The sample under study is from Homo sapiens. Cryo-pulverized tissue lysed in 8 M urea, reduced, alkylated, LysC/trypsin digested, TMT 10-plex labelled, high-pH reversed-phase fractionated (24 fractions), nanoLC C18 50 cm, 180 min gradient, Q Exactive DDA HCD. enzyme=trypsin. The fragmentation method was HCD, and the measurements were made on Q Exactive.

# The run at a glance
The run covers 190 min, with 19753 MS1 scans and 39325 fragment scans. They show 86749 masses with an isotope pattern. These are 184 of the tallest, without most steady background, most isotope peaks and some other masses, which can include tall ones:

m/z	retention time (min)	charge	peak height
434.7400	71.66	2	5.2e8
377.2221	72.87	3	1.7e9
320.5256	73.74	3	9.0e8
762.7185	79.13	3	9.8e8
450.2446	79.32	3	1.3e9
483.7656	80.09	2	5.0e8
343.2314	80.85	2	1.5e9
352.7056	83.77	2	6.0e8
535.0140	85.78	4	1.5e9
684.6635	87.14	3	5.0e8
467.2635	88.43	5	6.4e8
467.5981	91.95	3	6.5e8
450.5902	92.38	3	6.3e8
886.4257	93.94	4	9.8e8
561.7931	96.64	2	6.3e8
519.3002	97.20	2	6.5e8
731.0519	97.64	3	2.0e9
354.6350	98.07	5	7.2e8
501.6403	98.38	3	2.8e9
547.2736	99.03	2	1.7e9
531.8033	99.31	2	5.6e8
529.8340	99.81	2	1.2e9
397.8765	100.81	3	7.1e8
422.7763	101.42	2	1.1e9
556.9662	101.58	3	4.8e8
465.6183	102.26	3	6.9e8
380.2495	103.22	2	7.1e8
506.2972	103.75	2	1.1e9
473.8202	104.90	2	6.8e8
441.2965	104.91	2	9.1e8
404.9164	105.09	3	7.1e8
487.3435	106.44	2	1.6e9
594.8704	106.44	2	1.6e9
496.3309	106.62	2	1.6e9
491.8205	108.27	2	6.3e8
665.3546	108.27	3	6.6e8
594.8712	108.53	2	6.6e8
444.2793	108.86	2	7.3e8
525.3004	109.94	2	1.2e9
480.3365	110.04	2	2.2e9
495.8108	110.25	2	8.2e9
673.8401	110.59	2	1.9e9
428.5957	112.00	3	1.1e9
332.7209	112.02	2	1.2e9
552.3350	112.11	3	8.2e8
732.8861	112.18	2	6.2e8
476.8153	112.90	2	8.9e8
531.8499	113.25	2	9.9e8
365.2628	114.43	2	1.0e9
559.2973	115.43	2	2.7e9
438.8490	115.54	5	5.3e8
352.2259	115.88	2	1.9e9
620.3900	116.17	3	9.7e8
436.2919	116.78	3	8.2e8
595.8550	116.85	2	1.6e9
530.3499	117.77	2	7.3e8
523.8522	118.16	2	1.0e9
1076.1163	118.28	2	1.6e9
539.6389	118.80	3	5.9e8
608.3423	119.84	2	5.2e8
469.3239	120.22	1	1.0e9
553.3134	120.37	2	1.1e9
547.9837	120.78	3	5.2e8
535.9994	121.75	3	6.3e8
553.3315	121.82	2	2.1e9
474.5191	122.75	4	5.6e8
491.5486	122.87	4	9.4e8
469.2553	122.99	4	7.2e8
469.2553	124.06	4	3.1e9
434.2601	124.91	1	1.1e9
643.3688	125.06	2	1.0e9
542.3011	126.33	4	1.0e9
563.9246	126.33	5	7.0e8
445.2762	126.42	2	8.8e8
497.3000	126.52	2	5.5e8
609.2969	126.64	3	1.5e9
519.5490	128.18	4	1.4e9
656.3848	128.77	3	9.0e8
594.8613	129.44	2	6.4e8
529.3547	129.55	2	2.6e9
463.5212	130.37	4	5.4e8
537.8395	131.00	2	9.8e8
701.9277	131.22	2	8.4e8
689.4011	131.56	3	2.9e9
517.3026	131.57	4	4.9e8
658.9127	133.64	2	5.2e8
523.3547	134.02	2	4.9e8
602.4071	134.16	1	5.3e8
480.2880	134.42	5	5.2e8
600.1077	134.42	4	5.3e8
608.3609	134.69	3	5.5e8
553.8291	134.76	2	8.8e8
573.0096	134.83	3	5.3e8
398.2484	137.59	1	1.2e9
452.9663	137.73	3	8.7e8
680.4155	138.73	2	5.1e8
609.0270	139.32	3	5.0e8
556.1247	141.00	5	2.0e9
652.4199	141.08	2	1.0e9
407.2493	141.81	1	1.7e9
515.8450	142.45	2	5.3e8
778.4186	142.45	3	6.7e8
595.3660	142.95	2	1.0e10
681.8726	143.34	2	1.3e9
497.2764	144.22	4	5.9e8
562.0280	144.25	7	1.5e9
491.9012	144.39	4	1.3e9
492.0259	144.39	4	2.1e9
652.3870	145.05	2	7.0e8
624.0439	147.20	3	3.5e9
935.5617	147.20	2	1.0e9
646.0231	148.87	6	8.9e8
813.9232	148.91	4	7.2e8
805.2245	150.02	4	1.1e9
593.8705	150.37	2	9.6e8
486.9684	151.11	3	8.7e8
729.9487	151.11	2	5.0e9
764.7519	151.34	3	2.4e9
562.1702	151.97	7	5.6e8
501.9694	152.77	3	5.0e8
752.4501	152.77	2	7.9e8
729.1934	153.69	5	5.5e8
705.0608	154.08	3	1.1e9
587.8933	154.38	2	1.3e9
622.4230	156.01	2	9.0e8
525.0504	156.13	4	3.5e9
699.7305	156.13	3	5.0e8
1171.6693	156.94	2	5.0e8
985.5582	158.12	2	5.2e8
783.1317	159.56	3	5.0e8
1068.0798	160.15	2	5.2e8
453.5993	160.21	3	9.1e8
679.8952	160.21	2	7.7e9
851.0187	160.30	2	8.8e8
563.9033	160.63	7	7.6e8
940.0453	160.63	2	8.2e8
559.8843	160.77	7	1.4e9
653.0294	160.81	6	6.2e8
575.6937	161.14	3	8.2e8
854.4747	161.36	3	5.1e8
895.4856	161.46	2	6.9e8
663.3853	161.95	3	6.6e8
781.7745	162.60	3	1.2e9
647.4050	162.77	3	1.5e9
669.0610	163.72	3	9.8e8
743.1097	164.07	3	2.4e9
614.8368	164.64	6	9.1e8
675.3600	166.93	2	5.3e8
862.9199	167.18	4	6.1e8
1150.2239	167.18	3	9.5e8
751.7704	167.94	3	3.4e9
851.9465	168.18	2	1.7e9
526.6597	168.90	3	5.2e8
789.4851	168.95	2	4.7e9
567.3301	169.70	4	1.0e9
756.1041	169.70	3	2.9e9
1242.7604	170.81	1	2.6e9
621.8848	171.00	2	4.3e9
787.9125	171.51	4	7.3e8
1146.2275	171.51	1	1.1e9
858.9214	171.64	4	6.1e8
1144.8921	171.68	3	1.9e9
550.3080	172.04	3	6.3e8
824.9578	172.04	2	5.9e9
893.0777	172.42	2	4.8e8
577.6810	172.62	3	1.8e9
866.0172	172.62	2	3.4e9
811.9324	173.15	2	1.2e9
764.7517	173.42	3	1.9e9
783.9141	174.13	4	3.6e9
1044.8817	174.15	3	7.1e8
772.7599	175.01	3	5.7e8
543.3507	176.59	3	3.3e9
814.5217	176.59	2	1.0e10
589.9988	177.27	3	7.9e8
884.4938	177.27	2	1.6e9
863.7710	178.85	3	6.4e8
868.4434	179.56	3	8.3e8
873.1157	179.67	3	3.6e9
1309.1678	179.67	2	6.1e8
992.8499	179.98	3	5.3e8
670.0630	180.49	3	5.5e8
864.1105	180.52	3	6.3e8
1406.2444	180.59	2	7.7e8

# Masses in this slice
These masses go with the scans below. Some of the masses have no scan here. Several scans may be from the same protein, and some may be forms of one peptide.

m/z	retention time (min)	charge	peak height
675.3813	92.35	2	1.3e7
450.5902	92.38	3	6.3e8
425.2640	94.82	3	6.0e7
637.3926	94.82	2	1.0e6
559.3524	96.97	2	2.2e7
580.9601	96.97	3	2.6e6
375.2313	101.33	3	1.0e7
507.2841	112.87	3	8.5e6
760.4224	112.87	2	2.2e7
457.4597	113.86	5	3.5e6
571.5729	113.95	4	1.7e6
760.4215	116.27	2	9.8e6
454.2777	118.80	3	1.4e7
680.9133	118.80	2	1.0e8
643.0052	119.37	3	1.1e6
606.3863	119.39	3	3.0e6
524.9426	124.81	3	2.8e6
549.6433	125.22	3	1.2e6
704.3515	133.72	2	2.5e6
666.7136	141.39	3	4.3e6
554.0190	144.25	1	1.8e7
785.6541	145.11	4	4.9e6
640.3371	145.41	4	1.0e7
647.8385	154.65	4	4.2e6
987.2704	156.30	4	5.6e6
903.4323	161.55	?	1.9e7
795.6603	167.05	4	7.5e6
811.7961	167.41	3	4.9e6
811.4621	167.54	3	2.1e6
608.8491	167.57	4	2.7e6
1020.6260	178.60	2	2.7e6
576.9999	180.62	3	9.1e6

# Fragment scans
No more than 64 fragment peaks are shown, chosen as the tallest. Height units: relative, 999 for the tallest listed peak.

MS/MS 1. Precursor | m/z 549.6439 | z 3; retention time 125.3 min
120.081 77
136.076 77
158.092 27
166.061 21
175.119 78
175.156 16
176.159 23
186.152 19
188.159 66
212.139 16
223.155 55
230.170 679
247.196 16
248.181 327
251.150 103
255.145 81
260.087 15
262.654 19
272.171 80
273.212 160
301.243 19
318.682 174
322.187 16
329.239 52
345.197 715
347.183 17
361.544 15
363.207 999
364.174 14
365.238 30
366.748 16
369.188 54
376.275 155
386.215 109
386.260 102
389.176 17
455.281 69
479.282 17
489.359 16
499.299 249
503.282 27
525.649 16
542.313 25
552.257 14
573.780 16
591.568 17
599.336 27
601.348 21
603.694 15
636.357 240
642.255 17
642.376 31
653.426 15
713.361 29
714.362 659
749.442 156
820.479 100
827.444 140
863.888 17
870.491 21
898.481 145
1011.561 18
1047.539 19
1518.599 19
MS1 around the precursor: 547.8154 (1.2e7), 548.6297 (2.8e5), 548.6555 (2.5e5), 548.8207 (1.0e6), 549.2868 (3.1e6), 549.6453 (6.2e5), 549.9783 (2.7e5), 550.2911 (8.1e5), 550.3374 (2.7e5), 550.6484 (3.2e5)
Assigned peaks: 158.09 (y1-NH3); 175.12 (y1); 230.17 (intact tag); 255.15 (y2-NH3); 260.09 (internal SGD); 272.17 (y2); 301.24 (a1); 318.68 (y5^2); 322.19 (internal ALH); 329.24 (b1); 369.19 (y3-NH3); 386.22 (y3); 386.26 (b2); 455.28 (b3); 499.30 (y4); 542.31 (b4); 599.34 (b5); 636.36 (y5); 714.36 (b6); 749.44 (y6); 820.48 (y7); 827.44 (b7); 870.49 (a8); 898.48 (b8); 1011.56 (b9)
Leading candidate: (+229.16)-VGS(-18.01)SGDIALHINPR
Assignment confidence: likely, 65%
Next best: (+229.16)-VGSS(-18.01)GDIALHINPR [unlikely, 15%]; (+229.16)-VGSSGD(-18.01)IALHINPR [unlikely, 10%]
Same sequence; the site is what is uncertain.

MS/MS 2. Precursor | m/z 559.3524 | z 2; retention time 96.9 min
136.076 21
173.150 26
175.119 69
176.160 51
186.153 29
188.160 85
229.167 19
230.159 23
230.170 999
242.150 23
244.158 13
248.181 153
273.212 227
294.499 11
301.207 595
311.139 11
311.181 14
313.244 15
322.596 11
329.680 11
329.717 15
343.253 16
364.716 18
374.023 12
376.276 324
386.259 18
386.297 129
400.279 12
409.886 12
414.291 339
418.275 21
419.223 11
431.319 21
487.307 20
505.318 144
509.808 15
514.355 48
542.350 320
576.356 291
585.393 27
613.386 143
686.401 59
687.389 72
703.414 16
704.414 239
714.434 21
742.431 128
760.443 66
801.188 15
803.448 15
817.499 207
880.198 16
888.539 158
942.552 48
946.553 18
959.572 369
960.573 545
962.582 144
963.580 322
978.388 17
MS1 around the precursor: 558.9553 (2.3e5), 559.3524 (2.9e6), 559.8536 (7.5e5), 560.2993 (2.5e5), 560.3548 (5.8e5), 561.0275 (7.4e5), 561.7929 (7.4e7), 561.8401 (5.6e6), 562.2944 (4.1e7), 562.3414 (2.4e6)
Assigned peaks: 230.17 (intact tag); 242.15 (internal LGA); 273.21 (a1); 301.21 (b1); 376.28 (y1); 386.30 (a2); 414.29 (b2); 487.31 (y2-H2O); 505.32 (y2); 514.36 (a4); 542.35 (b4); 576.36 (y3); 585.39 (a5); 613.39 (b5); 686.40 (y5-H2O); 687.39 (y5-NH3); 704.41 (y5); 714.43 (a6); 742.43 (b6); 817.50 (y6)
Leading candidate: (+229.16)-ALGAAEK(+229.16)
Assignment confidence: confident, 98%

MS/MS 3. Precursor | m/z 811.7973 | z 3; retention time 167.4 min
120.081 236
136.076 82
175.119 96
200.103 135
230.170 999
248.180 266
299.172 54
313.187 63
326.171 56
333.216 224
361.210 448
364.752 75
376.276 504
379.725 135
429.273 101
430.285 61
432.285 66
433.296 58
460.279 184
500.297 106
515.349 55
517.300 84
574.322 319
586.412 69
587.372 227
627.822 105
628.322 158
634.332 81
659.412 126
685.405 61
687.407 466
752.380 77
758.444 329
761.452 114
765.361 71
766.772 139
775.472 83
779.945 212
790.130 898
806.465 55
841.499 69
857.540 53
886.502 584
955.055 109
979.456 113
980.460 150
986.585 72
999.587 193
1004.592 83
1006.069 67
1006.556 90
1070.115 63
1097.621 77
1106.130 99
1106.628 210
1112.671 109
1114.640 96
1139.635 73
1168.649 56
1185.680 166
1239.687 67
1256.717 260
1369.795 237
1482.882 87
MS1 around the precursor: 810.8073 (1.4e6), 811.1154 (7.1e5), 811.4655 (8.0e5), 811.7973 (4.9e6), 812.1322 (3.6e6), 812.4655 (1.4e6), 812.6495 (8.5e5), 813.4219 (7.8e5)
Assigned peaks: 230.17 (intact tag); 299.17 (internal GGIA); 313.19 (internal IAQ); 333.22 (a1); 361.21 (b1); 376.28 (y1); 432.29 (a2); 460.28 (b2); 515.35 (y2-NH3); 517.30 (b3); 574.32 (b4); 659.41 (a5); 687.41 (b5); 758.44 (b6); 775.47 (y4-NH3); 790.13 (parent-CH4SO^3); 857.54 (y5-CH4SO); 886.50 (b7); 986.59 (y6-CH4SO); 999.59 (b8); 1112.67 (b9); 1114.64 (y7-CH4SO); 1185.68 (y8-CH4SO); 1256.72 (y9-CH4SO); 1369.80 (y10-CH4SO); 1482.88 (y11-CH4SO)
Leading candidate: (+229.16)-MVGGIAQIIAAQEEM(+15.99)LRK(+229.16) isolated at M+1
Assignment confidence: confident, 99%

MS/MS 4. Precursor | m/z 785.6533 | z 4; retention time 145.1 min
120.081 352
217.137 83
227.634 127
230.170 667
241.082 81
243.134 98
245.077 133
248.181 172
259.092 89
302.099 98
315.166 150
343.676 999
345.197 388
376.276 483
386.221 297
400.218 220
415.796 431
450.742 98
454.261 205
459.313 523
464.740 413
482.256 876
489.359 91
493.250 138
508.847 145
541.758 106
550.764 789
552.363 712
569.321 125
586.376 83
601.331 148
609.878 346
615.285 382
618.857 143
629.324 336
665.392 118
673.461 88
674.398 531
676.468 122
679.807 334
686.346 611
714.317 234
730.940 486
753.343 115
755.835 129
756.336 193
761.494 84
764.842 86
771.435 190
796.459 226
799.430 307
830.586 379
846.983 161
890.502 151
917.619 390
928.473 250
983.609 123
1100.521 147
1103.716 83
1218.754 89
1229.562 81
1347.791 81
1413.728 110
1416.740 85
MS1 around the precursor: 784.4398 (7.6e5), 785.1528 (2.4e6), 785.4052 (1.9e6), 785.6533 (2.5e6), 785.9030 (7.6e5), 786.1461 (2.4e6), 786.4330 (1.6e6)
Assigned peaks: 120.08 (imm F); 230.17 (intact tag); 241.08 (internal EE-H2O); 243.13 (internal LE); 245.08 (internal DE); 259.09 (internal EE); 302.10 (internal EGD); 315.17 (b3^2); 343.68 (b4^2); 345.20 (b1); 376.28 (y1); 400.22 (b5^2); 415.80 (y3^2); 454.26 (a2); 459.31 (y4^2); 464.74 (b6^2); 482.26 (b2); 493.25 (b7^2); 508.85 (y5^2); 541.76 (b8-H2O^2); 550.76 (b8^2); 552.36 (y6^2); 601.33 (a3); 609.88 (y7^2); 615.29 (b9^2); 629.32 (b3); 665.39 (y8-H2O^2); 674.40 (y8^2); 679.81 (b10^2); 686.35 (b4); 714.32 (b11-H2O^2); 730.94 (y9^2); 764.84 (b12-H2O^2); 771.44 (a5); 796.46 (y10^2); 799.43 (b5); 830.59 (y3); 846.98 (y11^2); 890.50 (y12^2); 917.62 (y4); 928.47 (b6); 1100.52 (b8); 1103.72 (y6); 1218.75 (y7); 1229.56 (b9); 1347.79 (y8)
Leading candidate: (+229.16)-DHFGLEGDEESTMLEDSVSPK(+229.16)K(+229.16) isolated at M+2
Assignment confidence: confident, 99%

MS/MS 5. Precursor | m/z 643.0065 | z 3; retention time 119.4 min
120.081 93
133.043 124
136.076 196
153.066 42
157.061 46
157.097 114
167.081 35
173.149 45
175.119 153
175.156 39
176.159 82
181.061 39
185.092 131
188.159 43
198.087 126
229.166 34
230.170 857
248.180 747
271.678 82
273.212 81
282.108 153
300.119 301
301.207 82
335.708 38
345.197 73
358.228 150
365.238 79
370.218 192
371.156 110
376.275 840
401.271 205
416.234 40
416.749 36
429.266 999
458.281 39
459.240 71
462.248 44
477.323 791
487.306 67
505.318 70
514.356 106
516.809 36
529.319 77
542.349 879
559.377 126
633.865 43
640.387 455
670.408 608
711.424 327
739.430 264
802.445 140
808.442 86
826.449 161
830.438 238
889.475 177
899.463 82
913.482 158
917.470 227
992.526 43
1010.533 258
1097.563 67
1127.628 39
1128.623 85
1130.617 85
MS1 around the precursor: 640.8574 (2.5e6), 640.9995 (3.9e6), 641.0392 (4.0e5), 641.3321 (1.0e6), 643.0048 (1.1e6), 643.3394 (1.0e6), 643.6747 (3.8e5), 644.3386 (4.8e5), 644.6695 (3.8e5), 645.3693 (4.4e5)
Assigned peaks: 133.04 (imm C(cam)); 136.08 (imm Y); 157.10 (internal SP-CO); 167.08 (internal SP-H2O); 185.09 (internal SP); 230.17 (intact tag); 273.21 (a1); 282.11 (internal PSD-H2O); 300.12 (internal PSD); 301.21 (b1); 358.23 (b2); 371.16 (internal PSDA); 376.28 (y1); 401.27 (a3); 429.27 (b3); 477.32 (y2); 514.36 (a4); 542.35 (b4); 640.39 (y3); 670.41 (b5); 711.42 (y4); 802.45 (a6); 808.44 (y5-H2O); 826.45 (y5); 830.44 (b6); 889.48 (a7); 899.46 (b7-H2O); 913.48 (y6); 917.47 (b7); 992.53 (y7-H2O); 1010.53 (y7); 1097.56 (y8)
Leading candidate: (+229.16)-AGALQC(+57.02)SPSDAYTK(+229.16)
Assignment confidence: confident, 99%

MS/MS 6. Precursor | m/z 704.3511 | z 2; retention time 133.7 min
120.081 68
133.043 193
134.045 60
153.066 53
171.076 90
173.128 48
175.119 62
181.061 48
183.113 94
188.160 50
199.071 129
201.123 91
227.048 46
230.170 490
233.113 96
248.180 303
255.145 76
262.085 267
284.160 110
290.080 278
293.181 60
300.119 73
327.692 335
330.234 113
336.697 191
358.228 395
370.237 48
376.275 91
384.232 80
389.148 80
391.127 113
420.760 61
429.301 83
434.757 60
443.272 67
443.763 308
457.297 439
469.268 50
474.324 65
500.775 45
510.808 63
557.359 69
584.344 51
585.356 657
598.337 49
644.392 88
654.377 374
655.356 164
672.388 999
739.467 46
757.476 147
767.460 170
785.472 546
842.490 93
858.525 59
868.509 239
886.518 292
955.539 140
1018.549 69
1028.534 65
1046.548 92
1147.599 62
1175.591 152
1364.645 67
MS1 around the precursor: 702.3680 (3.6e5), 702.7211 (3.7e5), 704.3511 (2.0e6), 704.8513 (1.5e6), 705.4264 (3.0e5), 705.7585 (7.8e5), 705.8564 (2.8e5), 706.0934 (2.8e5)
Assigned peaks: 133.04 (imm C(cam)); 134.05 (y1); 173.13 (internal SL-CO); 183.11 (internal SL-H2O); 201.12 (internal SL); 230.17 (intact tag); 233.11 (y2); 262.09 (internal TC(+57.02)); 290.08 (internal C(+57.02)E); 330.23 (a1); 358.23 (b1); 389.15 (internal C(+57.02)EV); 391.13 (internal TC(+57.02)E); 429.30 (a2); 457.30 (b2); 557.36 (a3); 585.36 (b3); 644.39 (a4); 654.38 (b4-H2O); 655.36 (b4-NH3); 672.39 (b4); 757.48 (a5); 767.46 (b5-H2O); 785.47 (b5); 858.53 (a6); 868.51 (b6-H2O); 886.52 (b6); 1018.55 (a7); 1028.53 (b7-H2O); 1046.55 (b7); 1147.60 (a8); 1175.59 (b8)
Leading candidate: (+229.16)-QVQSLTC(+57.02)EVD
Assignment confidence: confident, 99%

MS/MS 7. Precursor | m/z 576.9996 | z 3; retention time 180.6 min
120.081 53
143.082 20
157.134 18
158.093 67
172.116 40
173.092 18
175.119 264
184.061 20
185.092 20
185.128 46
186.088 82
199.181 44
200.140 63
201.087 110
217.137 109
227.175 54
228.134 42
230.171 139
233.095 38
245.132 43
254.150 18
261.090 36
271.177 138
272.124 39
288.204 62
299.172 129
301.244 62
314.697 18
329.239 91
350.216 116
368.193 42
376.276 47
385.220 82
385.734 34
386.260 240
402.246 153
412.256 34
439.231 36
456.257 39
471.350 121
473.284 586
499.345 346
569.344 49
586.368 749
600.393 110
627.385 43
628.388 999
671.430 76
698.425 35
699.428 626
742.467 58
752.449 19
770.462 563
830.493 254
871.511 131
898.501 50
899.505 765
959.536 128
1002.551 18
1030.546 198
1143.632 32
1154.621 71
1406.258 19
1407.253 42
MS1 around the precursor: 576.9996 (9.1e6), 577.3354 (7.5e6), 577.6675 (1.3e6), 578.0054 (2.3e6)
Assigned peaks: 143.08 (internal AA); 157.13 (internal LA-CO); 158.09 (y1-NH3); 173.09 (internal EA-CO); 175.12 (y1); 185.13 (internal LA); 186.09 (internal AN); 199.18 (internal LL-CO); 200.14 (internal NL-CO); 201.09 (internal EA); 217.14 (internal ML-CO); 227.18 (internal LL); 228.13 (internal NL); 230.17 (intact tag); 233.10 (internal EM-CO); 245.13 (internal ML); 261.09 (internal EM); 271.18 (y2-NH3); 272.12 (internal EAA); 288.20 (y2); 299.17 (internal LAN); 301.24 (a1); 329.24 (b1); 385.22 (y3-NH3); 386.26 (b2); 402.25 (y3); 412.26 (internal LLAN); 456.26 (y4-NH3); 471.35 (a3); 473.28 (y4); 499.35 (b3); 569.34 (y5-NH3); 586.37 (y5); 600.39 (a4); 628.39 (b4); 671.43 (a5); 699.43 (b5); 742.47 (a6); 752.45 (b6-H2O); 770.46 (b6); 830.49 (y7); 871.51 (a7); 899.51 (b7); 959.54 (y8); 1002.55 (a8); 1030.55 (b8); 1143.63 (b9)
Leading candidate: (+229.16)-VGIEAAEMLLANLR
Assignment confidence: confident, 99%

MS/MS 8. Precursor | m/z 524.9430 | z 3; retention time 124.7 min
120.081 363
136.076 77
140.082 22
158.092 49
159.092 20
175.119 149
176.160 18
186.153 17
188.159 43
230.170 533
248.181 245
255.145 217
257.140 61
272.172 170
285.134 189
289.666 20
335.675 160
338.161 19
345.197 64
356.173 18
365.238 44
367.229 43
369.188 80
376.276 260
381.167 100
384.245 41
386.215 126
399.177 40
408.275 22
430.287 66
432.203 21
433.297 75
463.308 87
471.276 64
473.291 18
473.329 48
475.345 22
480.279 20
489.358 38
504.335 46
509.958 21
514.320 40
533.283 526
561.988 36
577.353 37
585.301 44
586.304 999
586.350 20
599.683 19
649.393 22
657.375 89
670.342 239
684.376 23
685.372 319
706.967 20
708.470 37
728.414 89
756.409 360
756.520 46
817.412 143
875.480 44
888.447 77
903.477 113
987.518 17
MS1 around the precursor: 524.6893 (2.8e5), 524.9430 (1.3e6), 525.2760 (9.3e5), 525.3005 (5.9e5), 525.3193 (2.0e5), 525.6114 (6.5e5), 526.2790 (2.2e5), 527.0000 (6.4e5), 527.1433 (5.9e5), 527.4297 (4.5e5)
Assigned peaks: 120.08 (imm F); 158.09 (y1-NH3); 175.12 (y1); 230.17 (intact tag); 255.15 (y2-NH3); 257.14 (internal FH-CO); 272.17 (y2); 285.13 (internal FH); 335.68 (y5^2); 356.17 (internal AFH); 369.19 (y3-NH3); 384.25 (b2); 386.22 (y3); 399.18 (internal HFN); 432.20 (internal FHF); 471.28 (b3); 533.28 (y4); 585.30 (b9-H2O^2); 586.30 (b4); 657.38 (a5); 670.34 (y5); 685.37 (b5); 728.41 (a6); 756.41 (b6); 817.41 (y6); 875.48 (a7); 888.45 (y7); 903.48 (b7); 987.52 (y8)
Leading candidate: (+229.16)-PGSDVAFHFNPR
Assignment confidence: confident, 99%

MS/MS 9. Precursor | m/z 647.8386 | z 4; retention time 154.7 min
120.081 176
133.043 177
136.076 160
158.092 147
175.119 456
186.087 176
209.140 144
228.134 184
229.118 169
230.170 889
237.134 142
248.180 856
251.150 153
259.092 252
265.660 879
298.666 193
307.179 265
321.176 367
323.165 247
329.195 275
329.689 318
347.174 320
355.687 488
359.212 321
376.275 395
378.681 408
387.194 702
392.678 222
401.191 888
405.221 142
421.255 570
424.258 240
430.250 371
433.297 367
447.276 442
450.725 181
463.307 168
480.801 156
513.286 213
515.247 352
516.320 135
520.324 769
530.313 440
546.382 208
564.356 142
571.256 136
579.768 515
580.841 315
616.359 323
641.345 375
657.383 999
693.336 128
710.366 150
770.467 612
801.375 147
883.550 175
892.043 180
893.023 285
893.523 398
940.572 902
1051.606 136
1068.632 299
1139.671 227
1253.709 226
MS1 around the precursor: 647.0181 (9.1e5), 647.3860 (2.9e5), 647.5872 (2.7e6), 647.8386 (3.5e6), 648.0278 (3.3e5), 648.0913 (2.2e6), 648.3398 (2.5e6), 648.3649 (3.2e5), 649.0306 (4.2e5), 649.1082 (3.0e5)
Assigned peaks: 120.08 (imm F); 133.04 (imm C(cam)); 158.09 (y1-NH3); 175.12 (y1); 230.17 (intact tag); 329.20 (y5^2); 359.21 (b1); 421.26 (y3); 430.25 (b2); 513.29 (b3-CH4SO); 520.32 (y4); 641.35 (b4-CH4SO); 657.38 (y5); 770.47 (y6); 801.38 (b5-CH4SO); 883.55 (y7); 940.57 (y8); 1051.61 (y9-NH3); 1068.63 (y9); 1139.67 (y10); 1253.71 (y11)
Leading candidate: (+229.16)-EAM(+15.99)QC(+57.02)VEELNAQGLLHVFVR
Assignment confidence: probable, 90%

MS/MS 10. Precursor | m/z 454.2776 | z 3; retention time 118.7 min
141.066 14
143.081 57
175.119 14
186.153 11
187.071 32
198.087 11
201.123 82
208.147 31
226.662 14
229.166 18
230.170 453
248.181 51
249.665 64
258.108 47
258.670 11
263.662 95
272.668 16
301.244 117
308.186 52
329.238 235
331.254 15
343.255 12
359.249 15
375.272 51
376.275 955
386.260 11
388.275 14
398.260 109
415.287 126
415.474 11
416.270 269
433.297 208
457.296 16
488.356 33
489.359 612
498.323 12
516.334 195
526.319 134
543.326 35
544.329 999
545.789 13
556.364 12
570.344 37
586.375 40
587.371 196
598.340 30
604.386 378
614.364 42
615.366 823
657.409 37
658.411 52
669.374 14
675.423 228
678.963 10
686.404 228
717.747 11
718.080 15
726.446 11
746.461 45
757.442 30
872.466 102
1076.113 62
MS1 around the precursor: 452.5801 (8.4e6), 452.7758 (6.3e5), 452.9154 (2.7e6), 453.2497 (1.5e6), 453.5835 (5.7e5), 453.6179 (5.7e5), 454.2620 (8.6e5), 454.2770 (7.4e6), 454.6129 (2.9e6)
Assigned peaks: 143.08 (internal AA); 187.07 (internal AD); 230.17 (intact tag); 258.11 (internal AAD); 301.24 (a1); 329.24 (b1); 359.25 (y1-NH3); 376.28 (y1); 388.28 (a2); 398.26 (b2-H2O); 416.27 (b2); 489.36 (y2); 516.33 (a3); 526.32 (b3-H2O); 544.33 (b3); 586.38 (y3-H2O); 587.37 (a4); 598.34 (b4-NH3); 604.39 (y3); 615.37 (b4); 657.41 (y4-H2O); 658.41 (a5); 669.37 (b5-NH3); 675.42 (y4); 686.40 (b5); 746.46 (y5); 757.44 (b6); 872.47 (b7)
Leading candidate: (+229.16)-VSQAAADLK(+229.16)
Assignment confidence: confident, 99%

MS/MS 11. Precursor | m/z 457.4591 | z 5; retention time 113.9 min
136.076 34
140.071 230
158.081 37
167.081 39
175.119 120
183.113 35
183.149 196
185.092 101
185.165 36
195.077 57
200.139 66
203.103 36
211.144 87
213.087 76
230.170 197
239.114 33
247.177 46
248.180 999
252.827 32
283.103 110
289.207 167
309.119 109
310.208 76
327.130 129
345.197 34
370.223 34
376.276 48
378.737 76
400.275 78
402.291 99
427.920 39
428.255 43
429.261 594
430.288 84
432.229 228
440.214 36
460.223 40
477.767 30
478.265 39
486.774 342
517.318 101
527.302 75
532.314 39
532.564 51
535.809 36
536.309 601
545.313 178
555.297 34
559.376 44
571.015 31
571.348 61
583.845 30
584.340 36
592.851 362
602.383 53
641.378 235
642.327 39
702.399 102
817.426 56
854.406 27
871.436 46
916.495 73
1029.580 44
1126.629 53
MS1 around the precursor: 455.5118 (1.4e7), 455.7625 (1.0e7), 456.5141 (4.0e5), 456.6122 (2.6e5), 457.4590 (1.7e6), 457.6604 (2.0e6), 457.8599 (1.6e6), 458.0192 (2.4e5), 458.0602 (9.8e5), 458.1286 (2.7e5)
Assigned peaks: 175.12 (y1); 230.17 (intact tag); 252.83 (y4^3); 310.21 (y3^2); 370.22 (y4-NH3^2); 378.74 (y4^2); 427.92 (y9^3); 428.26 (y9^3 M+1); 429.26 (y5^2); 477.77 (y6-H2O^2); 478.27 (y6-NH3^2); 486.77 (y6^2); 527.30 (y7-H2O^2); 536.31 (y7^2); 583.85 (y8-H2O^2); 584.34 (y8-NH3^2); 592.85 (y8^2); 602.38 (y3-NH3); 641.38 (y9^2); 871.44 (b6-H2O)
Leading candidate: (+229.16)-ETNLDSLPLVDTHSK(+229.16)R
Assignment confidence: confident, 99%

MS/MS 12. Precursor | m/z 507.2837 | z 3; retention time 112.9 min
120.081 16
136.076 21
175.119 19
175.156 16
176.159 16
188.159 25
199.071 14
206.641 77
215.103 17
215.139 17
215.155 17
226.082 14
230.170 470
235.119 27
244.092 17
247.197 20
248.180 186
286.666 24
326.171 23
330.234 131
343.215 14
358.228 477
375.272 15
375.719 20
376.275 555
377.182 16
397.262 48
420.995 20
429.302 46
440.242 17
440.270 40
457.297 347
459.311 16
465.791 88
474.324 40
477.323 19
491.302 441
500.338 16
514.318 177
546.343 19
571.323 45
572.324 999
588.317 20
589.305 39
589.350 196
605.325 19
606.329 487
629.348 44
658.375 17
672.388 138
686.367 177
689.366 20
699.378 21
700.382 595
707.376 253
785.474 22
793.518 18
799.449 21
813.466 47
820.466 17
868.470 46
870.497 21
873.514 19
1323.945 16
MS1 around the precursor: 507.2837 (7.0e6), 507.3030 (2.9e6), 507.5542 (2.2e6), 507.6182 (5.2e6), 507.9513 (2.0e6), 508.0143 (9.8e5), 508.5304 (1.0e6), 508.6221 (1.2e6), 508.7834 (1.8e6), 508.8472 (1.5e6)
Assigned peaks: 215.10 (internal VD); 215.14 (internal LT); 230.17 (intact tag); 244.09 (internal DQ); 330.23 (a1); 358.23 (b1); 376.28 (y1); 429.30 (a2); 440.27 (b2-NH3); 457.30 (b2); 491.30 (y2); 572.32 (b3); 588.32 (y3-H2O); 589.31 (y3-NH3); 606.33 (y3); 672.39 (a4); 689.37 (y4-H2O); 700.38 (b4); 707.38 (y4); 785.47 (a5); 813.47 (b5); 820.47 (y5)
Leading candidate: (+229.16)-QVDQLTN(+0.98)DK(+229.16)
Assignment confidence: confident, 99%

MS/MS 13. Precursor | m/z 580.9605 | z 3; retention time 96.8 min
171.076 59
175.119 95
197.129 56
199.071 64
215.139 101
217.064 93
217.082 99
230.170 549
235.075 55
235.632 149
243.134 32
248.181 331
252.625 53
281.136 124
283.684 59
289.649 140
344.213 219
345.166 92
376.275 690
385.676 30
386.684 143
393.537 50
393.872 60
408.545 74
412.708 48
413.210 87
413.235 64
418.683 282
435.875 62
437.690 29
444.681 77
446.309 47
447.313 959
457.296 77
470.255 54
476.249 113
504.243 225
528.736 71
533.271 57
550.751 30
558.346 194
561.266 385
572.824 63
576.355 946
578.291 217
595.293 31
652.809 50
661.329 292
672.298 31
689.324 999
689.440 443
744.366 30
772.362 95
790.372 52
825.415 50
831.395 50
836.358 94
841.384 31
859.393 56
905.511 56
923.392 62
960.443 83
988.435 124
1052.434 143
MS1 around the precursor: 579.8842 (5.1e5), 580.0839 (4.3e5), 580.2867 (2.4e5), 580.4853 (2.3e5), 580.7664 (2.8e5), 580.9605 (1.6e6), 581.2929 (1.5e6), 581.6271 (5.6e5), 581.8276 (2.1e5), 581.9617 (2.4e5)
Assigned peaks: 199.07 (internal SE-H2O); 215.14 (internal EI-CO); 217.06 (internal M(+15.99)S-H2O); 217.08 (internal SE); 230.17 (intact tag); 235.08 (internal M(+15.99)S); 243.13 (internal EI); 344.21 (b1); 376.28 (y1); 447.31 (y2); 476.25 (a2); 504.24 (b2); 533.27 (a3); 558.35 (y3-H2O); 561.27 (b3); 576.36 (y3); 661.33 (a4); 672.30 (b4-NH3); 689.32 (b4); 689.44 (y4); 772.36 (b5-CH4SO); 836.36 (b5); 859.39 (b6-CH4SO); 905.51 (y6); 923.39 (b6); 988.44 (b7-CH4SO); 1052.43 (b7)
Leading candidate: (+229.16)-NC(+57.02)GQM(+15.99)SEIEAK(+229.16)
Assignment confidence: confident, 99%

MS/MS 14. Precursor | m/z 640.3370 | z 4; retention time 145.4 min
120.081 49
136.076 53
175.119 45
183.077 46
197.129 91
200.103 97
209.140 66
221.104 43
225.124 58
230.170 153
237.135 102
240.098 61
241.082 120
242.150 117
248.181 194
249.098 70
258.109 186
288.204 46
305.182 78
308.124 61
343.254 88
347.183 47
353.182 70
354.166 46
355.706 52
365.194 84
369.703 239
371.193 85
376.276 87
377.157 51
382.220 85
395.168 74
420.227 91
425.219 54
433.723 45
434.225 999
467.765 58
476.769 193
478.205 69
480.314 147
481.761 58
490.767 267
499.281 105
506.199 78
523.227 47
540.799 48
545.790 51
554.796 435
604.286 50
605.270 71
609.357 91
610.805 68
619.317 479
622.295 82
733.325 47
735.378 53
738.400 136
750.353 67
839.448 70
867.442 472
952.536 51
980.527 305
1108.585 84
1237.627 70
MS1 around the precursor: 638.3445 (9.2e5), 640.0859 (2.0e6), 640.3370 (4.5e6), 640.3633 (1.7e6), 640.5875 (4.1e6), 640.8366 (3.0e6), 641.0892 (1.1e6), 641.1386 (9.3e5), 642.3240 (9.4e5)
Assigned peaks: 200.10 (internal QA); 209.14 (internal HV-CO); 230.17 (intact tag); 237.14 (internal HV); 240.10 (internal QE-H2O); 242.15 (internal IQ); 258.11 (internal QE); 305.18 (b3^2); 343.25 (b1); 353.18 (internal EIQ-H2O); 365.19 (y3-H2O); 369.70 (b4^2); 371.19 (internal EIQ); 377.16 (internal EQH-H2O); 395.17 (internal EQH); 425.22 (b5-H2O^2); 434.23 (b5^2); 480.31 (b2); 481.76 (b6-H2O^2); 490.77 (b6^2); 523.23 (internal QEQH); 545.79 (b7-H2O^2); 554.80 (b7^2); 609.36 (b3); 610.81 (b8-NH3^2); 619.32 (b8^2); 622.30 (y5-H2O); 738.40 (b4); 750.35 (y6-H2O); 839.45 (a5); 867.44 (b5); 952.54 (a6); 980.53 (b6); 1108.59 (b7); 1237.63 (b8)
Leading candidate: (+229.16)-LHEEEIQELQAQIQEQHVQ
Assignment confidence: probable, 90%

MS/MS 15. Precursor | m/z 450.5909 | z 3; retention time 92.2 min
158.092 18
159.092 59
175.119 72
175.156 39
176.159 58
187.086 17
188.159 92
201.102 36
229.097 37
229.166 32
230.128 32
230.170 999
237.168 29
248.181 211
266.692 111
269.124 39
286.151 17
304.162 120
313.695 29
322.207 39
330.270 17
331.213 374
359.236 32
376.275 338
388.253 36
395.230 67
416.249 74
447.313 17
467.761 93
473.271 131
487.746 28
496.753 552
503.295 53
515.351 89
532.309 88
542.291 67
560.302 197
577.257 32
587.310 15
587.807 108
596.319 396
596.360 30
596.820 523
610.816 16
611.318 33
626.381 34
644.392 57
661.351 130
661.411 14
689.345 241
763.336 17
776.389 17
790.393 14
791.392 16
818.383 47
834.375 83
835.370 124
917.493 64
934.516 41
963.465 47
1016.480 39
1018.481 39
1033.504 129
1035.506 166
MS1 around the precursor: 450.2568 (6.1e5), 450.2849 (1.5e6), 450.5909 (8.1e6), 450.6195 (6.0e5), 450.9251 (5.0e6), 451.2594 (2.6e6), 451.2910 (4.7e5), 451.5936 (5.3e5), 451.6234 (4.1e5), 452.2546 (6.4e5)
Assigned peaks: 159.09 (imm W); 230.17 (intact tag); 266.69 (y2^2); 322.21 (y3-H2O^2); 331.21 (y3^2); 376.28 (y1); 388.25 (a1); 416.25 (b1); 467.76 (y6^2); 473.27 (b2); 487.75 (b6^2); 515.35 (y2-NH3); 532.31 (a3); 542.29 (b3-H2O); 560.30 (b3); 644.39 (y3-NH3); 661.35 (a4); 689.35 (b4); 790.39 (a5); 818.38 (b5); 917.49 (y6-NH3); 934.52 (y6)
Leading candidate: (+229.16)-WGSEERK(+229.16)
Assignment confidence: confident, 99%

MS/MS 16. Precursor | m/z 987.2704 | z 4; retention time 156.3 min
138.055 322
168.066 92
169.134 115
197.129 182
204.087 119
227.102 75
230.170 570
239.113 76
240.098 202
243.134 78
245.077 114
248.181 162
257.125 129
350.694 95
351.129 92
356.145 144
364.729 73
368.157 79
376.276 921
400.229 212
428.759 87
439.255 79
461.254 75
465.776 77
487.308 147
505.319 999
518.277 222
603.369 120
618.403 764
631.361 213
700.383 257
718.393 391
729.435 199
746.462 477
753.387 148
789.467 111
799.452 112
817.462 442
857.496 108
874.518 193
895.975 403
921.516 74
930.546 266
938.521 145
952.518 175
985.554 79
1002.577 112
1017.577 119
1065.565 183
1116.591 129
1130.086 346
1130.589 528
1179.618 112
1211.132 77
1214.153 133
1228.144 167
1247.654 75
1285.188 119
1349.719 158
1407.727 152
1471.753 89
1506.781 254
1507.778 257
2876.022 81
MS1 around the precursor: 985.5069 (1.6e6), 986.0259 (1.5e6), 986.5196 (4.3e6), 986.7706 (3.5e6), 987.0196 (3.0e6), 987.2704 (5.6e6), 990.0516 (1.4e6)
Assigned peaks: 169.13 (internal PV-CO); 197.13 (internal PV); 227.10 (internal PE); 230.17 (intact tag); 243.13 (internal LE); 245.08 (internal ED); 257.13 (internal QQ); 356.15 (internal PEE); 364.73 (y4-H2O^2); 376.28 (y1); 428.76 (y5-H2O^2); 439.26 (internal EPVL); 461.25 (b3); 487.31 (y2-H2O); 505.32 (y2); 518.28 (b4); 603.37 (a5); 618.40 (y3); 631.36 (b5); 700.38 (b6-H2O); 718.39 (b6); 729.44 (y4-NH3); 746.46 (y4); 789.47 (a7); 799.45 (b7-H2O); 817.46 (b7); 857.50 (y5-NH3); 874.52 (y5); 895.98 (b16^2); 930.55 (b8); 952.52 (b17^2); 985.55 (y6-NH3); 1002.58 (y6); 1017.58 (b9); 1065.57 (b19^2); 1130.09 (b20^2); 1130.59 (b20^2 M+1); 1228.14 (b22^2); 1471.75 (y10-NH3); 1506.78 (b14); 1507.78 (b14 M+1)
Leading candidate: (+229.16)-SGSGISVISSTSVDQRLPEEPVLEDEQQQLEK(+229.16) isolated at M+3
Assignment confidence: confident, 99%

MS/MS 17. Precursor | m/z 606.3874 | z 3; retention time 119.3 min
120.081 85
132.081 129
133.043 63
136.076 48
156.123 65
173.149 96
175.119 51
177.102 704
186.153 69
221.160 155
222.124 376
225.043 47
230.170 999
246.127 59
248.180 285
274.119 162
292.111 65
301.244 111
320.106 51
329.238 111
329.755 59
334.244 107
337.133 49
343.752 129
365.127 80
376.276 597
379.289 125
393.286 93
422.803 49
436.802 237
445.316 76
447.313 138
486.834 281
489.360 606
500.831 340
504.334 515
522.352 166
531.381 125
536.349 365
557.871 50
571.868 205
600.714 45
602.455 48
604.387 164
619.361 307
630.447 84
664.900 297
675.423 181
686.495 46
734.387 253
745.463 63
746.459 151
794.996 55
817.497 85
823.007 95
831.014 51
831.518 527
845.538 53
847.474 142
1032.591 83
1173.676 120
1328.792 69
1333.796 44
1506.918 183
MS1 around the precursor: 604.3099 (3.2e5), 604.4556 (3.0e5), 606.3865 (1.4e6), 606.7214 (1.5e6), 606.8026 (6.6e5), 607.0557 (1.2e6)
Compared with scan 10, this peptide measures about 456.33 Da heavier. Shared peaks include that scan's b1, y1, y2, y3, y4 and y5. Moved by the same mass: that scan's b7 to 1328.79 (b9 here).
Assigned peaks: 230.17 (intact tag); 301.24 (a1); 329.24 (b1); 343.75 (b2^2); 376.28 (y1); 393.29 (b3^2); 436.80 (b4^2); 489.36 (y2); 500.83 (b5^2); 536.35 (b6^2); 571.87 (b7^2); 600.71 (parent-NH3^3); 604.39 (y3); 664.90 (b9^2); 675.42 (y4); 686.50 (b2); 746.46 (y5); 817.50 (y6); 1032.59 (y8); 1328.79 (b9)
Leading candidate: (+229.16)-VK(+229.16)VSQAAADLK(+229.16)
Assignment confidence: confident, 99%

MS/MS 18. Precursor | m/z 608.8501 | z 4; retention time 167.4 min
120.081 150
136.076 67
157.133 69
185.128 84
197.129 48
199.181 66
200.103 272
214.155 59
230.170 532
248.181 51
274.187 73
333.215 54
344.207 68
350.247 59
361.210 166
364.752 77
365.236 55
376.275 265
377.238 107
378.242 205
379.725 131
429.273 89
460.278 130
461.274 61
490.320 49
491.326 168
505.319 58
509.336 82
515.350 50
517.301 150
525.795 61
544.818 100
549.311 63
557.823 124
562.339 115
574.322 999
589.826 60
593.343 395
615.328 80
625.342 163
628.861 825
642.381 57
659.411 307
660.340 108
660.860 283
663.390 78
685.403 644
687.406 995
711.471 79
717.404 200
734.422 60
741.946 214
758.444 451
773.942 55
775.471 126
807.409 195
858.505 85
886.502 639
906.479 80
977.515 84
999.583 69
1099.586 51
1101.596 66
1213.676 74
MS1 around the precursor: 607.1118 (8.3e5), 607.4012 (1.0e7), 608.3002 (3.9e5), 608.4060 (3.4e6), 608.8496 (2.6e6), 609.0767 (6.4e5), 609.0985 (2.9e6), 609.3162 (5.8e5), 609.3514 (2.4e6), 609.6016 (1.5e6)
Assigned peaks: 157.13 (internal IA-CO); 185.13 (internal IA); 200.10 (internal AQ); 230.17 (intact tag); 333.22 (a1); 361.21 (b1); 376.28 (y1); 429.27 (y5-CH4SO^2); 460.28 (b2); 461.27 (y5^2); 515.35 (y2-NH3); 517.30 (b3); 525.80 (y6^2); 557.82 (y7-CH4SO^2); 574.32 (b4); 589.83 (y7^2); 593.34 (y8-CH4SO^2); 625.34 (y8^2); 628.86 (y9-CH4SO^2); 659.41 (a5); 660.86 (y9^2); 685.40 (y10-CH4SO^2); 687.41 (b5); 717.40 (y10^2); 741.95 (y11-CH4SO^2); 758.44 (b6); 773.94 (y11^2); 775.47 (y4-NH3); 858.51 (a7); 886.50 (b7); 999.58 (b8)
Leading candidate: (+229.16)-MVGGIAQIIAAQEEM(+15.99)LRK(+229.16)
Assignment confidence: confident, 99%

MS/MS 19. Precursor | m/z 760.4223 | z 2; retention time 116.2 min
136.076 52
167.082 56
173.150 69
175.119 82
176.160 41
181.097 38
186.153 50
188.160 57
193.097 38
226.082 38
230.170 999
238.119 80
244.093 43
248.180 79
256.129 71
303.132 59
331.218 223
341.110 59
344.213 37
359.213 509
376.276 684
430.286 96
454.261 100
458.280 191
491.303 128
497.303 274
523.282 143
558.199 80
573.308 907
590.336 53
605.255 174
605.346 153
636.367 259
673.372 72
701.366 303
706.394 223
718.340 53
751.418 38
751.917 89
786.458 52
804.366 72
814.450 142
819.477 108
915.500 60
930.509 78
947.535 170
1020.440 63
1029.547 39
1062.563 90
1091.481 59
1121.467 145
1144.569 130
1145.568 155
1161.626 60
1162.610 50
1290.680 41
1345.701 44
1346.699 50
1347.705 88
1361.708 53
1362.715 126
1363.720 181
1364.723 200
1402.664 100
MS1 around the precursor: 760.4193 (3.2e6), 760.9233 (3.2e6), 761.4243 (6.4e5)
Assigned peaks: 230.17 (intact tag); 244.09 (internal DQ); 331.22 (a1); 359.21 (b1); 376.28 (y1); 430.29 (a2); 458.28 (b2); 491.30 (y2); 573.31 (b3); 605.35 (y3); 673.37 (a4); 701.37 (b4); 706.39 (y4); 751.42 (parent-H2O^2); 786.46 (a5); 814.45 (b5); 819.48 (y5); 915.50 (b6); 930.51 (y6-NH3); 947.54 (y6); 1029.55 (b7); 1062.56 (y7); 1144.57 (b8); 1145.57 (b8 M+1); 1161.63 (y8)
Leading candidate: (+229.16)-Q(+0.98)VDQLTNDK(+229.16)
Assignment confidence: confident, 99%

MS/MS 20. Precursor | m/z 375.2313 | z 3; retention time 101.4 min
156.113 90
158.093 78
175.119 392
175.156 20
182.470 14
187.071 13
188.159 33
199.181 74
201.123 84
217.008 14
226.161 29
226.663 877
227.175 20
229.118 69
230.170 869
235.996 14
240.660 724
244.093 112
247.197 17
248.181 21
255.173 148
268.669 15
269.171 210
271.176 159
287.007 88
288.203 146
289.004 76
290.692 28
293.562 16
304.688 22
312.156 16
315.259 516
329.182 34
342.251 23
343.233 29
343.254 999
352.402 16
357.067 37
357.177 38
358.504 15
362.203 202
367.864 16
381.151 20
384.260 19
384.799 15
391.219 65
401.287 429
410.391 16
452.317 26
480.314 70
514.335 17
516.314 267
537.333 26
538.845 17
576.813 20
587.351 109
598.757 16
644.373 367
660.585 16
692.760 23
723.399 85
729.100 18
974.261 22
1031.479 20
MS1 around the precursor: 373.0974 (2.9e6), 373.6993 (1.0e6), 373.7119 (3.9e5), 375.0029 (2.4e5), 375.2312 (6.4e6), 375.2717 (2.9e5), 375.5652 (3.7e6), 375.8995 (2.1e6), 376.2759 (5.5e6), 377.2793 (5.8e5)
Assigned peaks: 158.09 (y1-NH3); 175.12 (y1); 187.07 (internal AD); 199.18 (internal II-CO); 201.12 (internal DI-CO); 227.18 (internal II); 229.12 (internal DI); 230.17 (intact tag); 240.66 (b2^2); 244.09 (internal GAD); 269.17 (b3^2); 271.18 (y2-NH3); 288.20 (y2); 304.69 (b4^2); 315.26 (a1); 343.25 (b1); 357.18 (internal GADI); 362.20 (b5^2); 381.15 (internal HGAD); 384.26 (y3-NH3); 391.22 (y7^2); 401.29 (y3); 452.32 (a2); 480.31 (b2); 516.31 (y4); 537.33 (b3); 587.35 (y5); 644.37 (y6); 723.40 (b5)
Leading candidate: (+229.16)-IHGADIIR
Assignment confidence: confident, 99%

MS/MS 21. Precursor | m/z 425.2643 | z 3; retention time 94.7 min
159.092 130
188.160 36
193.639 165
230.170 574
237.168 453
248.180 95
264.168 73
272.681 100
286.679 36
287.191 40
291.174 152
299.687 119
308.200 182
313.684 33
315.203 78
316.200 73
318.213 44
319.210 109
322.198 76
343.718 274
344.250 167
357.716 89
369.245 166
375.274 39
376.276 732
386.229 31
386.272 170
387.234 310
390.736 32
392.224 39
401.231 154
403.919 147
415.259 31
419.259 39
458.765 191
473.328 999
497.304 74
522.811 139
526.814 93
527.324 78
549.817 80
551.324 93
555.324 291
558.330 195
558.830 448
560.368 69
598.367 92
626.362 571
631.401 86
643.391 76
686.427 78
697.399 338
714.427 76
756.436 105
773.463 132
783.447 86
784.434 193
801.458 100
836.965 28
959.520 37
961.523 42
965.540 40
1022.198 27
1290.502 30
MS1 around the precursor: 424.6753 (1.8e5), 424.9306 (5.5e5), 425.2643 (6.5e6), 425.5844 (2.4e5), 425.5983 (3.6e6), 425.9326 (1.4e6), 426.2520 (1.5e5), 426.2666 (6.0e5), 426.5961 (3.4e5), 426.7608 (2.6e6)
Assigned peaks: 159.09 (imm W); 193.64 (b1^2); 230.17 (intact tag); 237.17 (y2^2); 286.68 (b2^2); 313.68 (b3-NH3^2); 316.20 (y4^2); 322.20 (b3^2); 357.72 (b4^2); 376.28 (y1); 386.27 (b1); 392.22 (b5-H2O^2); 401.23 (b5^2); 419.26 (parent-H2O^3); 473.33 (y2); 555.32 (b2-NH3); 626.36 (b3-NH3); 631.40 (y4); 643.39 (b3); 686.43 (a4); 697.40 (b4-NH3); 714.43 (b4); 773.46 (a5); 783.45 (b5-H2O); 784.43 (b5-NH3); 801.46 (b5)
Leading candidate: (+229.16)-RWAASPK(+229.16)
Assignment confidence: confident, 99%

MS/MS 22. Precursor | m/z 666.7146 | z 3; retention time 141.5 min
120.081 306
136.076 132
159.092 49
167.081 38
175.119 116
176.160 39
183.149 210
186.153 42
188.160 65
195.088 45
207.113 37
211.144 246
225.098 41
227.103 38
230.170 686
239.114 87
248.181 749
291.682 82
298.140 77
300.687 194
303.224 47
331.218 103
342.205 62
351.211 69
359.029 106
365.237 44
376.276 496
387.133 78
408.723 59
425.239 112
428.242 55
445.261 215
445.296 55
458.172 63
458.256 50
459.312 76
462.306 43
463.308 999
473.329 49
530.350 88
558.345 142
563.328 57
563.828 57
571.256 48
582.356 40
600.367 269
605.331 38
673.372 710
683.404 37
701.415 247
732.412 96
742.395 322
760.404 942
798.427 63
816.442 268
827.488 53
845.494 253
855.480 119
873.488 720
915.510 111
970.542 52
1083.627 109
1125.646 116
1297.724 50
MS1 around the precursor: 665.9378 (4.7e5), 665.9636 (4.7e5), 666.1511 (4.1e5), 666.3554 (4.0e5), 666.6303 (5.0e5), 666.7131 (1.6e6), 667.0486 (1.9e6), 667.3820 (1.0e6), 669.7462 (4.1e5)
Assigned peaks: 183.15 (internal LP-CO); 211.14 (internal LP); 225.10 (internal HS); 230.17 (intact tag); 239.11 (internal TH); 291.68 (y3-H2O^2); 300.69 (y3^2); 303.22 (a1); 331.22 (b1); 342.21 (y4-H2O^2); 351.21 (y4^2); 376.28 (y1); 408.72 (y5^2); 425.24 (internal PLVD); 445.26 (b2); 445.30 (y2-H2O); 458.26 (y6^2); 463.31 (y2); 530.35 (a3); 558.35 (b3); 563.33 (y8^2); 563.83 (y8^2 M+1); 582.36 (y3-H2O); 600.37 (y3); 673.37 (b4); 683.40 (y4-H2O); 701.42 (y4); 732.41 (a5); 742.40 (b5-H2O); 760.40 (b5); 798.43 (y5-H2O); 816.44 (y5); 845.49 (a6); 855.48 (b6-H2O); 873.49 (b6); 915.51 (y6); 970.54 (b7); 1083.63 (b8); 1125.65 (y8); 1297.72 (b10)
Leading candidate: (+229.16)-TNLDSLPLVDTHSK(+229.16)
Assignment confidence: confident, 99%

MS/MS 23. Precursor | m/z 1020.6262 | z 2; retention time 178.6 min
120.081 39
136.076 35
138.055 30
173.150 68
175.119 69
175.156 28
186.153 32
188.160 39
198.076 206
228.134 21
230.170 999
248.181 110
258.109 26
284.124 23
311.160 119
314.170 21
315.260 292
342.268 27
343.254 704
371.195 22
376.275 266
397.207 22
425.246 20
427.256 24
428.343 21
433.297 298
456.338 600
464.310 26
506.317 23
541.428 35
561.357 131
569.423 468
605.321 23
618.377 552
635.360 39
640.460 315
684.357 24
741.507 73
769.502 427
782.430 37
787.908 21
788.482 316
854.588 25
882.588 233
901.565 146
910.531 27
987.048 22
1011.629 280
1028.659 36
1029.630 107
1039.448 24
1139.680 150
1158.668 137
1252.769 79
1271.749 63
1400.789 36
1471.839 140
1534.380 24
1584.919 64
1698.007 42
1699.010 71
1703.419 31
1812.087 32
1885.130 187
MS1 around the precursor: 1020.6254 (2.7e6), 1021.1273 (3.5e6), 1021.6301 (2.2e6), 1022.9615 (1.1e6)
Assigned peaks: 228.13 (internal K(+42.01)G); 230.17 (intact tag); 258.11 (internal EQ); 314.17 (internal LAE); 315.26 (a1); 343.25 (b1); 371.20 (internal LEQ); 376.28 (y1); 427.26 (internal LLAE); 428.34 (a2); 433.30 (y2); 456.34 (b2); 541.43 (a3); 561.36 (y3); 569.42 (b3); 618.38 (y4); 640.46 (b4); 741.51 (a5); 769.50 (b5); 788.48 (y5); 854.59 (a6); 882.59 (b6); 901.57 (y6); 1011.63 (b7); 1029.63 (y7); 1139.68 (b8); 1158.67 (y8); 1252.77 (b9); 1271.75 (y9); 1400.79 (y10); 1471.84 (y11); 1584.92 (y12); 1698.01 (y13); 1699.01 (y13 M+1)
Leading candidate: (+229.16)-ILLAELEQLK(+42.01)GQGK(+229.16)
Assignment confidence: probable, 90%

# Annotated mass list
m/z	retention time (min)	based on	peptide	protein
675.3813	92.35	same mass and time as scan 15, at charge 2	(+229.16)-WGSEERK(+229.16)	LGALS4
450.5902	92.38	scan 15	(+229.16)-WGSEERK(+229.16)	LGALS4
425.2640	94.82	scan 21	(+229.16)-RWAASPK(+229.16)	TLN1 (or a close relative)
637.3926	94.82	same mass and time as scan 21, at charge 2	(+229.16)-RWAASPK(+229.16)	TLN1 (or a close relative)
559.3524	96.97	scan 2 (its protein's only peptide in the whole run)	(+229.16)-ALGAAEK(+229.16)	TNIP1 (or a close relative) (rests on one peptide)
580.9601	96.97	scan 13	(+229.16)-NC(+57.02)GQM(+15.99)SEIEAK(+229.16)	TLN1
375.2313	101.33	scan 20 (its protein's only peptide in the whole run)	(+229.16)-IHGADIIR	SYTL2 (rests on one peptide)
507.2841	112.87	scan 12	(+229.16)-QVDQLTN(+0.98)DK(+229.16)	VIM
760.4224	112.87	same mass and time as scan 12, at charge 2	(+229.16)-QVDQLTN(+0.98)DK(+229.16)	VIM
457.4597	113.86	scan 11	(+229.16)-ETNLDSLPLVDTHSK(+229.16)R	VIM
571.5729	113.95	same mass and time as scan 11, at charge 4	(+229.16)-ETNLDSLPLVDTHSK(+229.16)R	VIM
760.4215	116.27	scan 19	(+229.16)-Q(+0.98)VDQLTNDK(+229.16)	VIM
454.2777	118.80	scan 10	(+229.16)-VSQAAADLK(+229.16)	GNG5B (or a close relative)
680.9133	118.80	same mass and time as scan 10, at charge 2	(+229.16)-VSQAAADLK(+229.16)	GNG5B (or a close relative)
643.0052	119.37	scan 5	(+229.16)-AGALQC(+57.02)SPSDAYTK(+229.16)	TLN1
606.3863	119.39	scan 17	(+229.16)-VK(+229.16)VSQAAADLK(+229.16)	GNG5B (or a close relative)
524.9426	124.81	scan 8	(+229.16)-PGSDVAFHFNPR	LGALS4
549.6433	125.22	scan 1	(+229.16)-VGS(-18.01)SGDIALHINPR (site uncertain)	LGALS4
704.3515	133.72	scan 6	(+229.16)-QVQSLTC(+57.02)EVD	VIM
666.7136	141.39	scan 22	(+229.16)-TNLDSLPLVDTHSK(+229.16)	VIM
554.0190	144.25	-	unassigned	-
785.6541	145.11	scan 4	(+229.16)-DHFGLEGDEESTMLEDSVSPK(+229.16)K(+229.16) isolated at M+2	TLN1
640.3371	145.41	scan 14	(+229.16)-LHEEEIQELQAQIQEQHVQ	VIM
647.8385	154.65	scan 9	(+229.16)-EAM(+15.99)QC(+57.02)VEELNAQGLLHVFVR	EIF4G3
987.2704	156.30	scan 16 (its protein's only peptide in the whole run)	(+229.16)-SGSGISVISSTSVDQRLPEEPVLEDEQQQLEK(+229.16) isolated at M+3	ITSN1 (rests on one peptide)
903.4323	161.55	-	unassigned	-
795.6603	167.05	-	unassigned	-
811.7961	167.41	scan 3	(+229.16)-MVGGIAQIIAAQEEM(+15.99)LRK(+229.16) isolated at M+1	TLN1
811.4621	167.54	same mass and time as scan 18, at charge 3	(+229.16)-MVGGIAQIIAAQEEM(+15.99)LRK(+229.16)	TLN1
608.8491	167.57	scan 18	(+229.16)-MVGGIAQIIAAQEEM(+15.99)LRK(+229.16)	TLN1
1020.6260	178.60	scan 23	(+229.16)-ILLAELEQLK(+42.01)GQGK(+229.16)	VIM
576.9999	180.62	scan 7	(+229.16)-VGIEAAEMLLANLR	RTCA

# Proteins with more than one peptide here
- Scans 1, 8 and 15: 3 peptides of Galectin-4 (LGALS4, P56470). These scans cover residues 56-67, 84-90 and 227-240 of its 323 residues.
- Scans 3, 4, 5, 13, 18 and 21: 5 peptides of Talin-1 (TLN1, Q9Y490). These scans cover residues 285-295, 358-364, 407-428, 1934-1947 and 2494-2511 of its 2541 residues. 1 of the peptides could also come from a close relative.
- Scans 6, 11, 12, 14, 19, 22 and 23: 6 peptides of Vimentin (VIM, P08670). These scans cover residues 130-143, 160-168, 237-255, 322-331 and 425-440 of its 466 residues.
- Scans 10 and 17: 2 peptides of Guanine nucleotide-binding protein G(I)/G(S)/G(O) subunit gamma-5B (GNG5B, A0A804HLA8). These scans cover residues 26-36 of its 68 residues. Each could also come from a close relative.